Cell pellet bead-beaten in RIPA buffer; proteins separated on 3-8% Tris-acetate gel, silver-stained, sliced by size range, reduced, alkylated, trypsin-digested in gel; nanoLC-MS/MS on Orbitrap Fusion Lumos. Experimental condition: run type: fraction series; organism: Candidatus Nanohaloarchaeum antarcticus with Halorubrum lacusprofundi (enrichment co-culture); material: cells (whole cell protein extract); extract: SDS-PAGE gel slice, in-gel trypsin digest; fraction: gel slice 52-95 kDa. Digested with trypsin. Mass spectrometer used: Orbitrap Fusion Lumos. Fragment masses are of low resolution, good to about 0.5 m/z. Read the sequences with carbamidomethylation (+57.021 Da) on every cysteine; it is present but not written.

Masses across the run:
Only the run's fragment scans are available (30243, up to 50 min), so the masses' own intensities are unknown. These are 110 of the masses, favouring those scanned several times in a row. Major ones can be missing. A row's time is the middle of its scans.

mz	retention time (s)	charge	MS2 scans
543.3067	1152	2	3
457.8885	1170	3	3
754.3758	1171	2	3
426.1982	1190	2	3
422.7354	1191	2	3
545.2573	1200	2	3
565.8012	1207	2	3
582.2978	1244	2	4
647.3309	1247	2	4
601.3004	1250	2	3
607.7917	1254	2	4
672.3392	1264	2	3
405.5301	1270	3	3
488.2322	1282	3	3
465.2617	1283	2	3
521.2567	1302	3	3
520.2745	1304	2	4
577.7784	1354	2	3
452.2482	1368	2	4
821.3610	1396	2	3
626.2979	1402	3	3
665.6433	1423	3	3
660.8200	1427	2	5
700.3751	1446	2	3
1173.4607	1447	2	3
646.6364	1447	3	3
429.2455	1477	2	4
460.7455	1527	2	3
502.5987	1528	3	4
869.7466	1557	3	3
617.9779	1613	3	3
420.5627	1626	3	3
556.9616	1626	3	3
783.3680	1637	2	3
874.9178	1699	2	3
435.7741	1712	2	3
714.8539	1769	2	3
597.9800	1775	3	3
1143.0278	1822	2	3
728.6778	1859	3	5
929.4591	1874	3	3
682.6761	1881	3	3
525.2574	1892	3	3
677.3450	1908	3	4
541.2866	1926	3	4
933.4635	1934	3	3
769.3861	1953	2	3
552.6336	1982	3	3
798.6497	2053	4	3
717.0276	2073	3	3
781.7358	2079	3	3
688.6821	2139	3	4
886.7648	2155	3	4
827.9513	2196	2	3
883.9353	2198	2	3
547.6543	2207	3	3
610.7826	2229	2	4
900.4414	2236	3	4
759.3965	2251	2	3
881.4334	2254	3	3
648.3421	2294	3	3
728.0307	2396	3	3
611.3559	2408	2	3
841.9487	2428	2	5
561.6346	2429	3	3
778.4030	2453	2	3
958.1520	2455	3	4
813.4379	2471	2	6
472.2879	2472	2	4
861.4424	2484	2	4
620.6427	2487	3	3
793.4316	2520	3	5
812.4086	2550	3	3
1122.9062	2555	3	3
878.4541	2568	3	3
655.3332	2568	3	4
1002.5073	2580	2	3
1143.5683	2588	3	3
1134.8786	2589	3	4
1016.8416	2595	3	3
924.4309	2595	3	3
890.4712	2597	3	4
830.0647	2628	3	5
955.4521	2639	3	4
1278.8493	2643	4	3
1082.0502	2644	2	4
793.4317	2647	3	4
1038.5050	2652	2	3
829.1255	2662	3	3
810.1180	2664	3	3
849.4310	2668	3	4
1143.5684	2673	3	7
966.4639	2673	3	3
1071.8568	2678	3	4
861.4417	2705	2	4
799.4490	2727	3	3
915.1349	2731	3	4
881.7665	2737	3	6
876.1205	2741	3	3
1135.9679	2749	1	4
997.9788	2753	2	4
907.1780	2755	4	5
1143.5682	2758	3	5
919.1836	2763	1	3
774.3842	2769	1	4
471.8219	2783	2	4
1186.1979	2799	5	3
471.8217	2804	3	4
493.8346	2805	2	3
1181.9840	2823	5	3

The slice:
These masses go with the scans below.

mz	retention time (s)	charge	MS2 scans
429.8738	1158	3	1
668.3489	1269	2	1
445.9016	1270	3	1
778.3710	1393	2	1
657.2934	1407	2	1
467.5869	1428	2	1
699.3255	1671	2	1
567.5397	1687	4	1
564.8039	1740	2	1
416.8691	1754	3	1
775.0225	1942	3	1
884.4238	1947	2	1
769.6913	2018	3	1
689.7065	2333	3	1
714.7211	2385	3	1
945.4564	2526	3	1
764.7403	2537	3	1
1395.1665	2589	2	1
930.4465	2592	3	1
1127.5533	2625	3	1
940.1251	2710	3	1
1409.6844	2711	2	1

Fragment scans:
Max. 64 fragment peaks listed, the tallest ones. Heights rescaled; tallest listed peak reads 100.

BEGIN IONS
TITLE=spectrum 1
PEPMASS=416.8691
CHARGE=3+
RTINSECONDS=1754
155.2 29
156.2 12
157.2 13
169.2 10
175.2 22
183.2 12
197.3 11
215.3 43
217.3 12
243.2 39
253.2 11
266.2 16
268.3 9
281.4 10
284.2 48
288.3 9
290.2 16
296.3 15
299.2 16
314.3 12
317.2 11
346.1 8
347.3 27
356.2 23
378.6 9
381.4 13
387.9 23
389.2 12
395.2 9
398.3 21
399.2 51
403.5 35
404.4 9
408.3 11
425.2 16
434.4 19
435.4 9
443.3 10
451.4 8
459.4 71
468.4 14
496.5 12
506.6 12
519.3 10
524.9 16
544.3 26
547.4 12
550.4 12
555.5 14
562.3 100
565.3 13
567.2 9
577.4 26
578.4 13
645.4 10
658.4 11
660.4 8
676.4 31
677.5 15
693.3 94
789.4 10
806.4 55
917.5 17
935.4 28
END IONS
Labelled peaks:
mz,ion
266.2,y2-H2O
284.2,y2
347.3,y5 2+
399.2,y3
403.5,y6 2+
425.2,b4-H2O
443.3,b4
459.4,y7-H2O 2+
468.4,y7 2+
524.9,y8 2+
544.3,y4-H2O
562.3,y4
693.3,y5
789.4,y6-NH3
806.4,y6
935.4,y7
Call: EALELMYDHK
Est. probability: 99%

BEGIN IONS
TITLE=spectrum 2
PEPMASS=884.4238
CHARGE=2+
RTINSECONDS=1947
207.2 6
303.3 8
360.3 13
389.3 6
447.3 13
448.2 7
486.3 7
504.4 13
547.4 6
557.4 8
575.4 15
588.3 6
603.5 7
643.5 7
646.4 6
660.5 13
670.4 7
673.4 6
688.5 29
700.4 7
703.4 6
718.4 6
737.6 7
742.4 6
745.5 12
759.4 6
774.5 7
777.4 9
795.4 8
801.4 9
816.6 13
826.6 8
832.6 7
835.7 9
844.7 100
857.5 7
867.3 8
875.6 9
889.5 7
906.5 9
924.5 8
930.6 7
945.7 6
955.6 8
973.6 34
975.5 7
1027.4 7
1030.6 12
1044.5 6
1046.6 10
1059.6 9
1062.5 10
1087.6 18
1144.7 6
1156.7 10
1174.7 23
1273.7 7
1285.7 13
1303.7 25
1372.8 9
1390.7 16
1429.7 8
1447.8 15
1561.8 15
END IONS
Labelled peaks:
mz,ion
207.2,y2
303.3,y3-H2O
360.3,y4-H2O
389.3,b3
447.3,y5-H2O
486.3,b4-H2O
504.4,b4
547.4,a5
557.4,b5-H2O
575.4,b5
660.5,a6
670.4,b6-H2O
688.5,b6
745.5,b7
777.4,y9-H2O
795.4,y9
816.6,a8
826.6,b8-H2O
844.7,b8
875.6,p-H2O 2+
906.5,y10-H2O
924.5,y10
945.7,a9
955.6,b9-H2O
973.6,b9
1030.6,b10
1062.5,y12-H2O
1087.6,b11
1156.7,b12-H2O
1174.7,b12
1285.7,b13-H2O
1303.7,b13
1372.8,b14-H2O
1390.7,b14
1429.7,b15-H2O
1447.8,b15
1561.8,b16
Call: KLFDALGVEGGSESGNTS
Est. probability: 99%

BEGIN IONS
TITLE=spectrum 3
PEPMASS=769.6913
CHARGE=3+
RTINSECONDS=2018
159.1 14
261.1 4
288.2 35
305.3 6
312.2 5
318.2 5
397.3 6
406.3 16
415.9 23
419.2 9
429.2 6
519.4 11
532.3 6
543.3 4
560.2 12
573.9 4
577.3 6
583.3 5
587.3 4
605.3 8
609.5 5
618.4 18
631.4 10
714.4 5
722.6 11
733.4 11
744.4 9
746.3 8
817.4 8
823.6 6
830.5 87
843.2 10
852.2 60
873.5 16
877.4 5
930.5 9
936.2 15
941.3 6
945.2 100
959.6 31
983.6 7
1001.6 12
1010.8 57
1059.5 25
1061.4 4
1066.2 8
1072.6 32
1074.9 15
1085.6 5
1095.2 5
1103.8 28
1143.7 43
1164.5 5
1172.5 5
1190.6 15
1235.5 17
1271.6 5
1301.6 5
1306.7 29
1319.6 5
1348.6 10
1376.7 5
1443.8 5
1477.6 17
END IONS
Labelled peaks:
mz,ion
288.2,b3
305.3,y3
406.3,y4
415.9,y8 2+
419.2,b4
519.4,y5
573.9,b10-H2O 2+
577.3,a5
587.3,b5-H2O
605.3,b5
618.4,y6
722.6,y13 2+
733.4,y7
823.6,y15 2+
830.5,y8
843.2,y16-H2O 2+
852.2,y16 2+
936.2,y17-H2O 2+
945.2,y17 2+
959.6,y9
1001.6,y18-H2O 2+ or b9
1010.8,y18 2+
1066.2,y19-H2O 2+
1072.6,y10
1074.9,y19 2+
1103.8,y20 2+
1143.7,y11
1164.5,b10
1235.5,b11
1306.7,y12
1348.6,b12
1443.8,y13
1477.6,b13
Call: TGEMWGSDHYALEPDVITSAK
Est. probability: 99%

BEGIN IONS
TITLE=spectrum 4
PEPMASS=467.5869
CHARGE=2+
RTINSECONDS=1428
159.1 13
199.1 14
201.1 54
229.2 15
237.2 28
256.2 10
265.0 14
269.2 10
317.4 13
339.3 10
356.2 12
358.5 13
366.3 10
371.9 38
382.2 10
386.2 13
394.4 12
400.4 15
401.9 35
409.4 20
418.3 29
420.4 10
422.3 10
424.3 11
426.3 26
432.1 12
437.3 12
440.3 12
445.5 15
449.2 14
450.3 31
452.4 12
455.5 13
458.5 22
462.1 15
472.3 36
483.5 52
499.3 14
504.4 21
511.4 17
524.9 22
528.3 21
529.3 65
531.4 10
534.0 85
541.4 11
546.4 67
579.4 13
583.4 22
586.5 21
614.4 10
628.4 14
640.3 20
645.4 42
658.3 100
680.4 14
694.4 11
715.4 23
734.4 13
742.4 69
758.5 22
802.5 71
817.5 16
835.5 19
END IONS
Labelled peaks: none
Call: no peptide assigned

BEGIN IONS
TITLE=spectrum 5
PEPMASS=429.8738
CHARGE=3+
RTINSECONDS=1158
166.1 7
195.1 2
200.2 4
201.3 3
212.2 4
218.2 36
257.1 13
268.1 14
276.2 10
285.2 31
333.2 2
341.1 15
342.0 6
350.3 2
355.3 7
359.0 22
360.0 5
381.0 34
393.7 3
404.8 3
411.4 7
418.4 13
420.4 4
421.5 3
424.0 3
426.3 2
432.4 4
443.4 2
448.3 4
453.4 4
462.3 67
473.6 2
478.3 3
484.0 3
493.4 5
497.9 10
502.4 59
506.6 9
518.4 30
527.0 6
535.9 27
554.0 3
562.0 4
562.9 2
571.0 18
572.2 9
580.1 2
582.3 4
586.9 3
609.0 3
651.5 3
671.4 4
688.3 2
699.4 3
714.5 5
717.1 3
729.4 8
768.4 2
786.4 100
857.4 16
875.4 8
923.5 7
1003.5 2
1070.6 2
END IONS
Labelled peaks:
mz,ion
218.2,y2
257.1,a2
268.1,b2-NH3
285.2,b2
333.2,y3
432.4,y4
478.3,b9 2+
502.4,y10 2+
535.9,b10 2+
571.0,y11 2+
1003.5,y10
1070.6,b10
Call: FHGGGREDVDAK
Est. probability: 99%

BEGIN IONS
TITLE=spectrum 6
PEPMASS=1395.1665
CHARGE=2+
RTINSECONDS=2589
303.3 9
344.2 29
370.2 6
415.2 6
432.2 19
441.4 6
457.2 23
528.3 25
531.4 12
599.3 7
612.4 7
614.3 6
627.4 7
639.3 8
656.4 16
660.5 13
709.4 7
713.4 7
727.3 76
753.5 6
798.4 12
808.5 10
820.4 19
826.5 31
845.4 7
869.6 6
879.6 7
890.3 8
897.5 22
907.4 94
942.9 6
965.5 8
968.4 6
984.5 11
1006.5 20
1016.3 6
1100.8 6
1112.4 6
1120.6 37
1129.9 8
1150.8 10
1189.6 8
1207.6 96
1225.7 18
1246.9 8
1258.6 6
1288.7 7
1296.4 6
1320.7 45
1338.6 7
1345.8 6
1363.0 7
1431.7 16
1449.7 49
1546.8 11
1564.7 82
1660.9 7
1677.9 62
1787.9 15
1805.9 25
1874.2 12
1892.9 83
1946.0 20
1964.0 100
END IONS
Labelled peaks:
mz,ion
303.3,y2
344.2,b3
415.2,y3-NH3
432.2,y3
457.2,b4
528.3,b5
531.4,y4
639.3,b6-NH3
656.4,b6
660.5,y5
709.4,b7-H2O
727.3,b7
798.4,a8
808.5,b8-H2O
820.4,y6
826.5,b8
869.6,a9
879.6,b9-H2O
890.3,y7-NH3
897.5,b9
907.4,y7
984.5,b10
1006.5,y8
1120.6,y9
1189.6,y10-H2O
1207.6,y10
1225.7,b12
1320.7,y11
1431.7,y12-H2O
1449.7,y12
1546.8,y13-H2O
1564.7,y13
1660.9,y14-NH3
1677.9,y14
1787.9,y15-H2O
1805.9,y15
1892.9,y16
1946.0,y17-H2O
1964.0,y17
Call: DVEIAQAVASQIDELSNVSCEVEQR
Est. probability: 99%

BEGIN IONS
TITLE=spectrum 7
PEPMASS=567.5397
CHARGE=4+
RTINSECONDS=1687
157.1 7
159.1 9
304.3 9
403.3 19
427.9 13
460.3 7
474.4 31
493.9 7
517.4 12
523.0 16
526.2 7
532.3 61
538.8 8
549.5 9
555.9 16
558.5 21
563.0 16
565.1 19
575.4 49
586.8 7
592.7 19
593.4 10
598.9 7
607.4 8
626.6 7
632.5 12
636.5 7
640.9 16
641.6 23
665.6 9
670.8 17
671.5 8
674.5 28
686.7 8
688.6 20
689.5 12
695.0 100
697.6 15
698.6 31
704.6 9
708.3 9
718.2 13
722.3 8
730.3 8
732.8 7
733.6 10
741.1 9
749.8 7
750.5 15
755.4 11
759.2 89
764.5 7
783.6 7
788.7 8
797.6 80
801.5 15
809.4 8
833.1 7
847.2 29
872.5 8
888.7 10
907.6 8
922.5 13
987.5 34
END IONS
Labelled peaks:
mz,ion
157.1,y1-H2O
159.1,a2
304.3,y2
403.3,y3
427.9,y11 3+ or b8-H2O 2+
474.4,y4
532.3,b14 3+
575.4,y5
640.9,y11 2+
670.8,y17 3+
674.5,y6
697.6,b12 2+
698.6,y12 2+
718.2,y19 3+
797.6,b14 2+
847.2,b15 2+
872.5,b8
888.7,b16-H2O 2+
987.5,b9
Call: DAADRETLDLRHAEVTAVER
Est. probability: 99%

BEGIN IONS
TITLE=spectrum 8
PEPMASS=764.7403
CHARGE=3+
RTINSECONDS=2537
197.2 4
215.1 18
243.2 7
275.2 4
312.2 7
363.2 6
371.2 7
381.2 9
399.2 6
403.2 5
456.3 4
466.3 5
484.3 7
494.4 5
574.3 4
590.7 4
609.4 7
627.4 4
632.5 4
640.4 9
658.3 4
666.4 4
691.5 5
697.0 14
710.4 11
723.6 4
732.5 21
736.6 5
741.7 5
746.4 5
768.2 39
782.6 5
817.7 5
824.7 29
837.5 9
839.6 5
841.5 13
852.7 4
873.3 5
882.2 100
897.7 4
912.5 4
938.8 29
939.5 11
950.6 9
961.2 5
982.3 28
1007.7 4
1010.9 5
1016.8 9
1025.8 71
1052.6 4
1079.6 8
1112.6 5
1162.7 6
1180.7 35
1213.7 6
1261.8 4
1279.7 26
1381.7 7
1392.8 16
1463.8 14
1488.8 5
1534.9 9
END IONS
Labelled peaks:
mz,ion
215.1,a2
243.2,b2
275.2,y3
312.2,b3-H2O
399.2,b4-H2O
627.4,b6-H2O
640.4,y11 2+
697.0,y12 2+
732.5,y13 2+
768.2,y14 2+
824.7,y15 2+
837.5,y7
882.2,y16 2+
938.8,y17 2+
950.6,y8
982.3,y18 2+
1016.8,y19-H2O 2+
1025.8,y19 2+
1079.6,y9
1112.6,b11
1162.7,y10-H2O
1180.7,y10
1213.7,b12
1279.7,y11
1392.8,y12
1463.8,y13
1534.9,y14
Call: ELSSIDLAALVTELNRYEGAK
Est. probability: 99%

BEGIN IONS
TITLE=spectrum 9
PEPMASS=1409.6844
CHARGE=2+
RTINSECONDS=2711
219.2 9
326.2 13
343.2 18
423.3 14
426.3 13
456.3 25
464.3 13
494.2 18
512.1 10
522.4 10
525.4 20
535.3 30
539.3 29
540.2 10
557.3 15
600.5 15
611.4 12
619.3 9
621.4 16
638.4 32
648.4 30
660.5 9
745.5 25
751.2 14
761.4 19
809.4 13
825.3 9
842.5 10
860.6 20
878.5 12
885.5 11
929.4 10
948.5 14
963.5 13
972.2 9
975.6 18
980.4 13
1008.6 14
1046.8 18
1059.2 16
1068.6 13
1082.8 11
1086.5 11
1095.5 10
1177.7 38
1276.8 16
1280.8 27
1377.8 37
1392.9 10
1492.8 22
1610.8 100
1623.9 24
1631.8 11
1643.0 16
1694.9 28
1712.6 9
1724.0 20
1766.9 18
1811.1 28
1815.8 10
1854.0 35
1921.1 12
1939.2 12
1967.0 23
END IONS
Labelled peaks:
mz,ion
219.2,b2
423.3,b4
464.3,y4
494.2,a5
522.4,b5
535.3,y5
619.3,b6-H2O
648.4,y6
761.4,y7
842.5,y8-H2O
860.6,y8
975.6,y9
980.4,a9
1008.6,b9
1046.8,y10
1095.5,b10
1280.8,y12
1610.8,y15
1724.0,y16
1811.1,y17
1815.8,a17
1921.1,y18-H2O
Call: FAFGVDQDQSISNESFADVILASMVK
Est. probability: 99%

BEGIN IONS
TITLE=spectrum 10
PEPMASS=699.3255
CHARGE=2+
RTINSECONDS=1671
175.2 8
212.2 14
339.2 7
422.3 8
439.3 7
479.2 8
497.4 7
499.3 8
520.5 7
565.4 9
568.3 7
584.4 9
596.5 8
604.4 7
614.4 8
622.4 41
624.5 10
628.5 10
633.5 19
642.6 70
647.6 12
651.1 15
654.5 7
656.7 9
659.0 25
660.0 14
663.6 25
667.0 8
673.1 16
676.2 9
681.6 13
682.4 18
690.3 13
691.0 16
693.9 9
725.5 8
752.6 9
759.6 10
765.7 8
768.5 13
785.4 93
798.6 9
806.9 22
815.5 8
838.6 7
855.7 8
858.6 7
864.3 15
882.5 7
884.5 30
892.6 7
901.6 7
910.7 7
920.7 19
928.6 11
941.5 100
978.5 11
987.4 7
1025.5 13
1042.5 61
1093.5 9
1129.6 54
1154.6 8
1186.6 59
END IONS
Labelled peaks:
mz,ion
175.2,y1
212.2,b2
339.2,b4-NH3
439.3,b5-H2O
497.4,b6-NH3
565.4,y4
604.4,y5-H2O
622.4,y5
633.5,y12-H2O 2+
642.6,y12 2+
690.3,p-H2O 2+
785.4,y6
815.5,b9-H2O
884.5,y7
941.5,y8
1025.5,y9-NH3
1042.5,y9
1129.6,y10
1186.6,y11
Call: NPGSTGVYGFQDR
Est. probability: 99%

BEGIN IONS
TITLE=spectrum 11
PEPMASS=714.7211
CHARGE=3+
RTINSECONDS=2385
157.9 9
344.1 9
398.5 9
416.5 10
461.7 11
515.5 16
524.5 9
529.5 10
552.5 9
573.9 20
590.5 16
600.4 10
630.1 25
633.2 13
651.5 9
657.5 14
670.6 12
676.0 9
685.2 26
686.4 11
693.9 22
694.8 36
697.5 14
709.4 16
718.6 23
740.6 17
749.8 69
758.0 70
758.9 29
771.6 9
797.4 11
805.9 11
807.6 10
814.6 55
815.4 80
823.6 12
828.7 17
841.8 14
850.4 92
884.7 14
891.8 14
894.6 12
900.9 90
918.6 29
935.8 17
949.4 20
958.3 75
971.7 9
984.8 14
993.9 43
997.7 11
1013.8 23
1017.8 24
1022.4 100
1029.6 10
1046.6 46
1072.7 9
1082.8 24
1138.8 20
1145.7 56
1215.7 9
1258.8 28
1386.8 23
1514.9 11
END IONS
Labelled peaks:
mz,ion
600.4,a7
630.1,y11 2+
693.9,y12 2+
718.6,y6
758.0,y13 2+
814.6,y14 2+
841.8,b16 2+ or y15-NH3 2+
850.4,y15 2+
900.9,y16 2+
918.6,y8
958.3,y17 2+
984.8,b19 2+ or y18-H2O 2+
993.9,y18 2+
997.7,b10
1022.4,y19 2+
1029.6,y9-NH3
1046.6,y9
1145.7,y10
1258.8,y11
1386.8,y12
1514.9,y13
Call: VGADTALQQIVQTVKEAQSR
Est. probability: 99%

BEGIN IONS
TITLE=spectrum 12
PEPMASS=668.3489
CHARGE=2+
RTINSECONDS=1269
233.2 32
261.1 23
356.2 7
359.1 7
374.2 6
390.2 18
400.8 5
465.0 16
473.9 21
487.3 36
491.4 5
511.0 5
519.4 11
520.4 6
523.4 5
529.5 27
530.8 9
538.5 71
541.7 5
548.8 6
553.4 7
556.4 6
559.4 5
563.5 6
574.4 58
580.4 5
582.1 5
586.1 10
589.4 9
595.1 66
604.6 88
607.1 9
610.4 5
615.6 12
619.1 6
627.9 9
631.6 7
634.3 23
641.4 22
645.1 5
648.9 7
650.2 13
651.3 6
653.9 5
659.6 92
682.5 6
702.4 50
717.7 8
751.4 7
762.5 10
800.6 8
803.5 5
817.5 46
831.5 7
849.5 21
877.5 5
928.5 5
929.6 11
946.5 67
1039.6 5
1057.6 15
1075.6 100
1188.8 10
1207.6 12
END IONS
Labelled peaks:
mz,ion
233.2,a2
261.1,b2
390.2,b3 or y3
465.0,y8-H2O 2+ or b8-H2O 2+
473.9,y8 2+ or b8 2+
487.3,y4
491.4,a4
519.4,b4
529.5,y9-H2O 2+
538.5,y9 2+
556.4,y5-H2O
574.4,y5
586.1,y10-H2O 2+
595.1,y10 2+
634.3,b5
659.6,p-H2O 2+
702.4,y6
762.5,b6
817.5,y7
831.5,b7-H2O
849.5,b7
929.6,y8-NH3 or b8-NH3
946.5,y8
1057.6,y9-H2O
1075.6,y9
1188.8,y10
Call: FLEEDKSPSRK
Est. probability: 99%

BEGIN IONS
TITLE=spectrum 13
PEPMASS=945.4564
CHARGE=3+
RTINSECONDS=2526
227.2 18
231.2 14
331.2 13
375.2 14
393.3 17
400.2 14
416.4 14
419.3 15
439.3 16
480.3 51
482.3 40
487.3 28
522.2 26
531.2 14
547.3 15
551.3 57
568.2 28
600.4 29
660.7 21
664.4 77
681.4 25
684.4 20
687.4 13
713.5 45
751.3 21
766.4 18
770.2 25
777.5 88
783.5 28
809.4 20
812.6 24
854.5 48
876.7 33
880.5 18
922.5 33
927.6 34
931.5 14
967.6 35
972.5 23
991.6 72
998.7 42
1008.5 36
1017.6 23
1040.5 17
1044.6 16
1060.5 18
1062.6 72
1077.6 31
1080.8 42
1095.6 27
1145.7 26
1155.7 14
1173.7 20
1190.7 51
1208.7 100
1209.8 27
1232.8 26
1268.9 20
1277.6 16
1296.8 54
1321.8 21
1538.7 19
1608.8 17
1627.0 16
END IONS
Relative to scan 9, the neutral mass is about 15.99 Da heavier. Shared peaks include scan 9's b5, b9 and b10. Moved by the same mass: that scan's y4 to 480.3, y5 to 551.3, y6 to 664.4, y7 to 777.5, y8 to 876.7.
Labelled peaks:
mz,ion
375.2,y3-H2O
393.3,y3
480.3,y4
522.2,b5
551.3,y5
664.4,y6
713.5,y13 2+
770.2,b14 2+
777.5,y7
876.7,y8
880.5,b8
922.5,b17 2+
991.6,y9
1008.5,b9
1044.6,y10-H2O
1062.6,y10
1095.6,b10
1190.7,b11-H2O
1208.7,b11
1209.8,y11
1277.6,b12-H2O
1296.8,y12
1538.7,b14
1608.8,b15-NH3 or y15-H2O
1627.0,y15
Call: FAFGVDQDQSISNESFADVILASM(+15.99)VK
Est. probability: 99%

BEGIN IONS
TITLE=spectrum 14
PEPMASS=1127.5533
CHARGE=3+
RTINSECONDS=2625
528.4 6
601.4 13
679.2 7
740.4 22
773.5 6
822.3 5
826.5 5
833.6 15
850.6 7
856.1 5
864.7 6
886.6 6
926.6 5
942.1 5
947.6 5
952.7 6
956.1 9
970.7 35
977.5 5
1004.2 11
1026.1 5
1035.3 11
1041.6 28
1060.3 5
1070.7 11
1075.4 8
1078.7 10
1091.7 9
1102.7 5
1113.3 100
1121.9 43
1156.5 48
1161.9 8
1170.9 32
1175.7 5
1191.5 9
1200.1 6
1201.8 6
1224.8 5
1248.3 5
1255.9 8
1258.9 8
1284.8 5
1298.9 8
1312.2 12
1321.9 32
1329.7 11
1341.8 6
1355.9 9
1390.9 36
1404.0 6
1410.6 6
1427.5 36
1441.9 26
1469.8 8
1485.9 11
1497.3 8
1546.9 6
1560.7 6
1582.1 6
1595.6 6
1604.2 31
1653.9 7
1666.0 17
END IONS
Labelled peaks:
mz,ion
528.4,b4
601.4,y5
740.4,b6
773.5,y7
886.6,y8
926.6,b8
956.1,y17 2+
970.7,b18 2+
1004.2,y28 3+
1026.1,b19-H2O 2+
1035.3,b19 2+
1041.6,b9
1070.7,y10
1091.7,b20 2+
1113.3,y21 2+
1121.9,p-H2O 3+
1156.5,b10
1170.9,y22 2+
1191.5,b22 2+
1248.3,b23 2+
1312.2,y25-H2O 2+
1341.8,b13
1390.9,b26 2+
1427.5,y27 2+
1441.9,y13
1604.2,b30 2+
1653.9,y15
Call: (+42.01)-SLERPDSVDDGAGERTPDELEALLGDLVVDR
Est. probability: 99%

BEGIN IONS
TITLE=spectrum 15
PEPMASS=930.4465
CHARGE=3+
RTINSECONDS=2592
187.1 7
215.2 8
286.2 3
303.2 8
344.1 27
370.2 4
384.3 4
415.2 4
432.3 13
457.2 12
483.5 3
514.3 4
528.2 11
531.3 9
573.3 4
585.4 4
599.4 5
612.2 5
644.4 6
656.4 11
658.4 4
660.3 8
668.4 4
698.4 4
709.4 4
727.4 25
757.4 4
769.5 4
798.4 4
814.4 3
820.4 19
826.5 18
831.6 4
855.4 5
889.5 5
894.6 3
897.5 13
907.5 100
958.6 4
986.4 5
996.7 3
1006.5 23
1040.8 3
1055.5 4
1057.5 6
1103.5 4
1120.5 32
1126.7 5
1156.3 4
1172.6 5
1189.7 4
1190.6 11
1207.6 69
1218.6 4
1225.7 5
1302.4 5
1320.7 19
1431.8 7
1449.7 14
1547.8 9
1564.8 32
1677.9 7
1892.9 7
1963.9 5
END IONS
The same neutral mass as scan 6, at another charge and at about the same time. Recurring here: that scan's y9, y10, y11, y12, y13, y14, y16 and y17.
Labelled peaks:
mz,ion
187.1,a2
215.2,b2
286.2,y2-NH3
303.2,y2
344.1,b3
415.2,y3-NH3
432.3,y3
457.2,b4
514.3,y4-NH3
528.2,b5
531.3,y4
656.4,b6
660.3,y5
709.4,b7-H2O
727.4,b7
820.4,y6
826.5,b8
889.5,y7-H2O
894.6,y15-H2O 2+
897.5,b9
907.5,y7
1006.5,y8
1103.5,y9-NH3
1120.5,y9
1190.6,y10-NH3
1207.6,y10
1225.7,b12
1320.7,y11
1431.8,y12-H2O
1449.7,y12
1547.8,y13-NH3
1564.8,y13
1677.9,y14
1892.9,y16
1963.9,y17
Call: DVEIAQAVASQIDELSNVSCEVEQR
Est. probability: 99%

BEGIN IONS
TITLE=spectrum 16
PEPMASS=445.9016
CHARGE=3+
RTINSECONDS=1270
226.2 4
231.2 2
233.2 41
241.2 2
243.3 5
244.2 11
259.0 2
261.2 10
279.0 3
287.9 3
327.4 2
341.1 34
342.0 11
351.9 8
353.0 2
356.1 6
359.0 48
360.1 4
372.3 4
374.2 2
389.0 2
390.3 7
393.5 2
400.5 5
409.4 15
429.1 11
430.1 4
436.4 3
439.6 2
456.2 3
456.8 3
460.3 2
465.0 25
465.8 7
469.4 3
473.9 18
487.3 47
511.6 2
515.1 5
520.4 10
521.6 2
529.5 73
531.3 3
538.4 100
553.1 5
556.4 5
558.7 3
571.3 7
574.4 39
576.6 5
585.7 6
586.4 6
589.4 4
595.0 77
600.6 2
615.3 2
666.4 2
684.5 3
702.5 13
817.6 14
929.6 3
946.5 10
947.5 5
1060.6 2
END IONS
Same neutral mass as scan 12, at another charge and at about the same time. Recurring here: that scan's b2, y4, y5, y6, y7, y9 2+ and y10 2+.
Labelled peaks:
mz,ion
233.2,a2
243.3,b2-H2O
244.2,y4 2+
261.2,b2
287.9,y5 2+
351.9,y6 2+
409.4,y7 2+
465.0,b8-H2O 2+ or y8-H2O 2+
469.4,y4-H2O
473.9,y8 2+ or b8 2+
487.3,y4
529.5,y9-H2O 2+
538.4,y9 2+
556.4,y5-H2O
574.4,y5
595.0,y10 2+
684.5,y6-H2O
702.5,y6
817.6,y7
946.5,y8 or b8
Call: FLEEDKSPSRK
Est. probability: 99%

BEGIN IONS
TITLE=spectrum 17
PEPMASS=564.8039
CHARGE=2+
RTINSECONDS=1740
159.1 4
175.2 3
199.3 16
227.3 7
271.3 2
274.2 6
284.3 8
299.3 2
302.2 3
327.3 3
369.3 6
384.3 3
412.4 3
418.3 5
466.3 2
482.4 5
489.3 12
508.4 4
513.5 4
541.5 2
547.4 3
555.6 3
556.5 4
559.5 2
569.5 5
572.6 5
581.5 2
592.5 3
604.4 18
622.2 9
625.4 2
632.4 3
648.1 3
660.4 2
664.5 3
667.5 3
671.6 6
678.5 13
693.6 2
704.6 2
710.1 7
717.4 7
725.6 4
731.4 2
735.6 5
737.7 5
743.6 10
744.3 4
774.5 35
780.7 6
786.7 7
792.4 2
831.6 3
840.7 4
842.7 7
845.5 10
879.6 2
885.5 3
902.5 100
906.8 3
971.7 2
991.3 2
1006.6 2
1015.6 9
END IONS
Labelled peaks:
mz,ion
175.2,y1
199.3,a2
227.3,b2
284.3,b3
327.3,a4
384.3,a5
412.4,b5
418.3,y4
489.3,y5
604.4,y6
693.6,b8-H2O
717.4,y7
774.5,y8
845.5,y9
885.5,y10-NH3
902.5,y10
1015.6,y11
Call: LLGAGLDAGADR
Est. probability: 99%

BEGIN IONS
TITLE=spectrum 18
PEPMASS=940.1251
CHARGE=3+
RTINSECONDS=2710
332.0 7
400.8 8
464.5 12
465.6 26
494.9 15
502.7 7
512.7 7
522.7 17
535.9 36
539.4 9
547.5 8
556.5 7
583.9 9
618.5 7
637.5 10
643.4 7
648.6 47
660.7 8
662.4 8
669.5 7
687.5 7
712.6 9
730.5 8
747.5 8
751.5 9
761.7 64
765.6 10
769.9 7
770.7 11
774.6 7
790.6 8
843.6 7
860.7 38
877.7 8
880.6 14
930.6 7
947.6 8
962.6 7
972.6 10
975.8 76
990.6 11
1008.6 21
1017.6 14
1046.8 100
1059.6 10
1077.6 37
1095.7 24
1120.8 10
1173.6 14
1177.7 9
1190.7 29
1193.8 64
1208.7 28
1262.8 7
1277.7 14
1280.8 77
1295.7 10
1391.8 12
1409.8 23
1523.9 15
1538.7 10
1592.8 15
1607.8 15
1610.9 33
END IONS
Same neutral mass as scan 9, in a different charge state and at about the same time. Shared peaks include scan 9's y4, y6, y7, y8, y9, y10, y12 and y15.
Labelled peaks:
mz,ion
464.5,y4
637.5,b6
648.6,y6
747.5,b7-H2O
761.7,y7
765.6,b7
843.6,y8-NH3
860.7,y8
880.6,b8
975.8,y9
990.6,b9-H2O
1008.6,b9
1046.8,y10
1095.7,b10
1190.7,b11-H2O
1193.8,y11
1208.7,b11
1262.8,y12-H2O
1277.7,b12-H2O
1280.8,y12
1295.7,b12
1391.8,b13-H2O
1409.8,b13 or y13
1523.9,y14
1538.7,b14
1610.9,y15
Call: FAFGVDQDQSISNESFADVILASMVK
Est. probability: 99%

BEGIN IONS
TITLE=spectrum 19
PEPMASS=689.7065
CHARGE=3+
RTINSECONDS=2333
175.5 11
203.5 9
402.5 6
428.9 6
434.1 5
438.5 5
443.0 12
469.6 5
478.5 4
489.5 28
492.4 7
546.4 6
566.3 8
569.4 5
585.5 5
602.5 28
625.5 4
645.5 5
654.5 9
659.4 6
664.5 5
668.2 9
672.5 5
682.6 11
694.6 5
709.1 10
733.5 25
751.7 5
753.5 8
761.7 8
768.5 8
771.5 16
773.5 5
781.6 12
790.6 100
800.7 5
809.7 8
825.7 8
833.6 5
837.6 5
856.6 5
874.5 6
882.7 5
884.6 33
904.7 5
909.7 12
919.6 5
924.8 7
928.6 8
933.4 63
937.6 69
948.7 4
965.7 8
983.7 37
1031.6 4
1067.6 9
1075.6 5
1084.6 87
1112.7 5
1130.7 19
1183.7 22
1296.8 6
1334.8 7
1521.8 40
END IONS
Labelled peaks:
mz,ion
402.5,y3
443.0,b9 2+
489.5,y4
492.4,b10 2+
546.4,b6
585.5,y5-NH3
602.5,y5
625.5,b7-H2O
668.2,b13 2+
733.5,y6
753.5,b8-H2O
761.7,y13 2+
771.5,b8
773.5,y7-NH3
790.6,y7
825.7,y14 2+
833.6,b16 2+
884.6,b9
904.7,y16 2+
919.6,y8-H2O
933.4,y17 2+
937.6,y8
965.7,b10-H2O
983.7,b10 or y18 2+
1067.6,y9-NH3
1084.6,y9
1112.7,b11-H2O
1130.7,b11
1183.7,y10
1296.8,y11
1334.8,b13
1521.8,y13
Call: TTGASKPQIVFFGMLSQVR
Est. probability: 99%

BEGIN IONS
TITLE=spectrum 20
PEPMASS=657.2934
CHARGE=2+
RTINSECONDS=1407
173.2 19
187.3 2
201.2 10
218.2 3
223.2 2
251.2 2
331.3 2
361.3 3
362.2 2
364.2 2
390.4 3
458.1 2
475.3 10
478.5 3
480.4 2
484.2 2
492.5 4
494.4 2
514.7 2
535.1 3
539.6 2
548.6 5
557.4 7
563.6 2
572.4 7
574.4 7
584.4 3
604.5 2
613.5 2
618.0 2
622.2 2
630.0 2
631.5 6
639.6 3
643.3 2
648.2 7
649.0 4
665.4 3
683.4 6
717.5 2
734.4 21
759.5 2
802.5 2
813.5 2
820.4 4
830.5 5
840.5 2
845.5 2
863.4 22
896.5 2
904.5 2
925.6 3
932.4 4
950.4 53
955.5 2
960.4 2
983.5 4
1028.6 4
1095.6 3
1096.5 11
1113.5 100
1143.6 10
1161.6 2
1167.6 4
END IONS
Labelled peaks:
mz,ion
173.2,a2
201.2,b2
361.3,y3
364.2,b3
475.3,y4
574.4,y5
734.4,y6
845.5,y7-H2O
863.4,y7
932.4,y8-H2O
950.4,y8
1095.6,y9-H2O
1096.5,y9-NH3
1113.5,y9
Call: TVYSECVNGER
Est. probability: 99%

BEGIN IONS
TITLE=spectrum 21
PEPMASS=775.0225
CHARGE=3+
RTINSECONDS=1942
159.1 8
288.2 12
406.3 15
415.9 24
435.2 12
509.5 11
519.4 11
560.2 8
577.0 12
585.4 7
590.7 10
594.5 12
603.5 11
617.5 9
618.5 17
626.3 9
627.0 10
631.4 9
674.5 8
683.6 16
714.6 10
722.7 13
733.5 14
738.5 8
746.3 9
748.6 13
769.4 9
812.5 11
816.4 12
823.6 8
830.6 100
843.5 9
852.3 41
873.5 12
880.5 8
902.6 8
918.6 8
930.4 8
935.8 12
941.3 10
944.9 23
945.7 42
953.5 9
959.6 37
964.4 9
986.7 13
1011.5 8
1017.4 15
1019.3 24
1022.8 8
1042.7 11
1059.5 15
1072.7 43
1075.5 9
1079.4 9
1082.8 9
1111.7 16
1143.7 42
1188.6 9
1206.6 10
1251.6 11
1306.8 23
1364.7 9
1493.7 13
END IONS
Relative to scan 3, the neutral mass is about 15.99 Da heavier. Recurring here: that scan's y8 2+, y9, y10, y11, y12, y15 2+, y16 2+ and y17 2+. Moved by the same mass, divided by the ion's charge: that scan's b4 to 435.2, b11 to 1251.6, b12 to 1364.7, b13 to 1493.7, y20 2+ to 1111.7.
Labelled peaks:
mz,ion
288.2,b3
406.3,y4
415.9,y8 2+
435.2,b4
509.5,b9 2+
519.4,y5
590.7,b10 2+
617.5,b11-H2O 2+
618.5,y6
626.3,b11 2+
722.7,y13 2+ or y19 3+
733.5,y7
738.5,b13-H2O 2+
769.4,p-H2O 3+
812.5,y8-H2O
823.6,y15 2+
830.6,y8
852.3,y16 2+
880.5,b8
944.9,y17 2+
959.6,y9
1017.4,b9
1072.7,y10
1111.7,y20 2+
1143.7,y11
1251.6,b11
1306.8,y12
1364.7,b12
1493.7,b13
Call: TGEM(+15.99)WGSDHYALEPDVITSAK
Est. probability: 99%

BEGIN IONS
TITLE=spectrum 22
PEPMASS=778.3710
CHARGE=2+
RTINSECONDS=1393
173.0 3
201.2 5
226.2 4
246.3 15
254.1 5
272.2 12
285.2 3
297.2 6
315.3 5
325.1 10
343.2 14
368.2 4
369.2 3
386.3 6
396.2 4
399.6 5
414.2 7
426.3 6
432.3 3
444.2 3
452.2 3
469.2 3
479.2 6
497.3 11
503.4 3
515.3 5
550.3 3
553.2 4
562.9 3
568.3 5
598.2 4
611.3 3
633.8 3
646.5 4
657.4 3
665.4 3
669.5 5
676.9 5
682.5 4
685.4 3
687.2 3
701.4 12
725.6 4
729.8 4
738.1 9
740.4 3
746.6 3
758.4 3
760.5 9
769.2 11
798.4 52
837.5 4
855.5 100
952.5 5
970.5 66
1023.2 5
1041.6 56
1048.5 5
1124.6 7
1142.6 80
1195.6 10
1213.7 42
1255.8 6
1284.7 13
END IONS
Labelled peaks:
mz,ion
201.2,b2
246.3,y2
254.1,b3-H2O
272.2,b3
315.3,a4
343.2,b4
386.3,a5
396.2,b5-H2O
432.3,y4
497.3,b6-H2O
503.4,y5
515.3,b6
568.3,b7-H2O
701.4,y7 or b8
740.4,b9-H2O
758.4,b9
769.2,p-H2O 2+
798.4,y8
855.5,y9
970.5,y10
1041.6,y11
1142.6,y12
1195.6,b14
1213.7,y13
1284.7,y14
Call: EAAAATADGPPTAADAR
Est. probability: 99%

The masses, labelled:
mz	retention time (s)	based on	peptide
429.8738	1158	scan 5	FHGGGREDVDAK
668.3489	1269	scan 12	FLEEDKSPSRK
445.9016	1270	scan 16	FLEEDKSPSRK
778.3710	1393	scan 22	EAAAATADGPPTAADAR
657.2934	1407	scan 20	TVYSECVNGER
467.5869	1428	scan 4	not assigned
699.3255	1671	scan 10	NPGSTGVYGFQDR
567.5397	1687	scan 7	DAADRETLDLRHAEVTAVER
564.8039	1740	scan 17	LLGAGLDAGADR
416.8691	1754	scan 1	EALELMYDHK
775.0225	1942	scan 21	TGEM(+15.99)WGSDHYALEPDVITSAK
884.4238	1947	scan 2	KLFDALGVEGGSESGNTS
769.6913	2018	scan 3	TGEMWGSDHYALEPDVITSAK
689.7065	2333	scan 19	TTGASKPQIVFFGMLSQVR
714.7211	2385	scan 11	VGADTALQQIVQTVKEAQSR
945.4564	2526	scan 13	FAFGVDQDQSISNESFADVILASM(+15.99)VK
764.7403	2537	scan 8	ELSSIDLAALVTELNRYEGAK
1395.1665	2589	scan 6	DVEIAQAVASQIDELSNVSCEVEQR
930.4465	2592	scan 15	DVEIAQAVASQIDELSNVSCEVEQR
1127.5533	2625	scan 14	(+42.01)-SLERPDSVDDGAGERTPDELEALLGDLVVDR
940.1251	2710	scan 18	FAFGVDQDQSISNESFADVILASMVK
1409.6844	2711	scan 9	FAFGVDQDQSISNESFADVILASMVK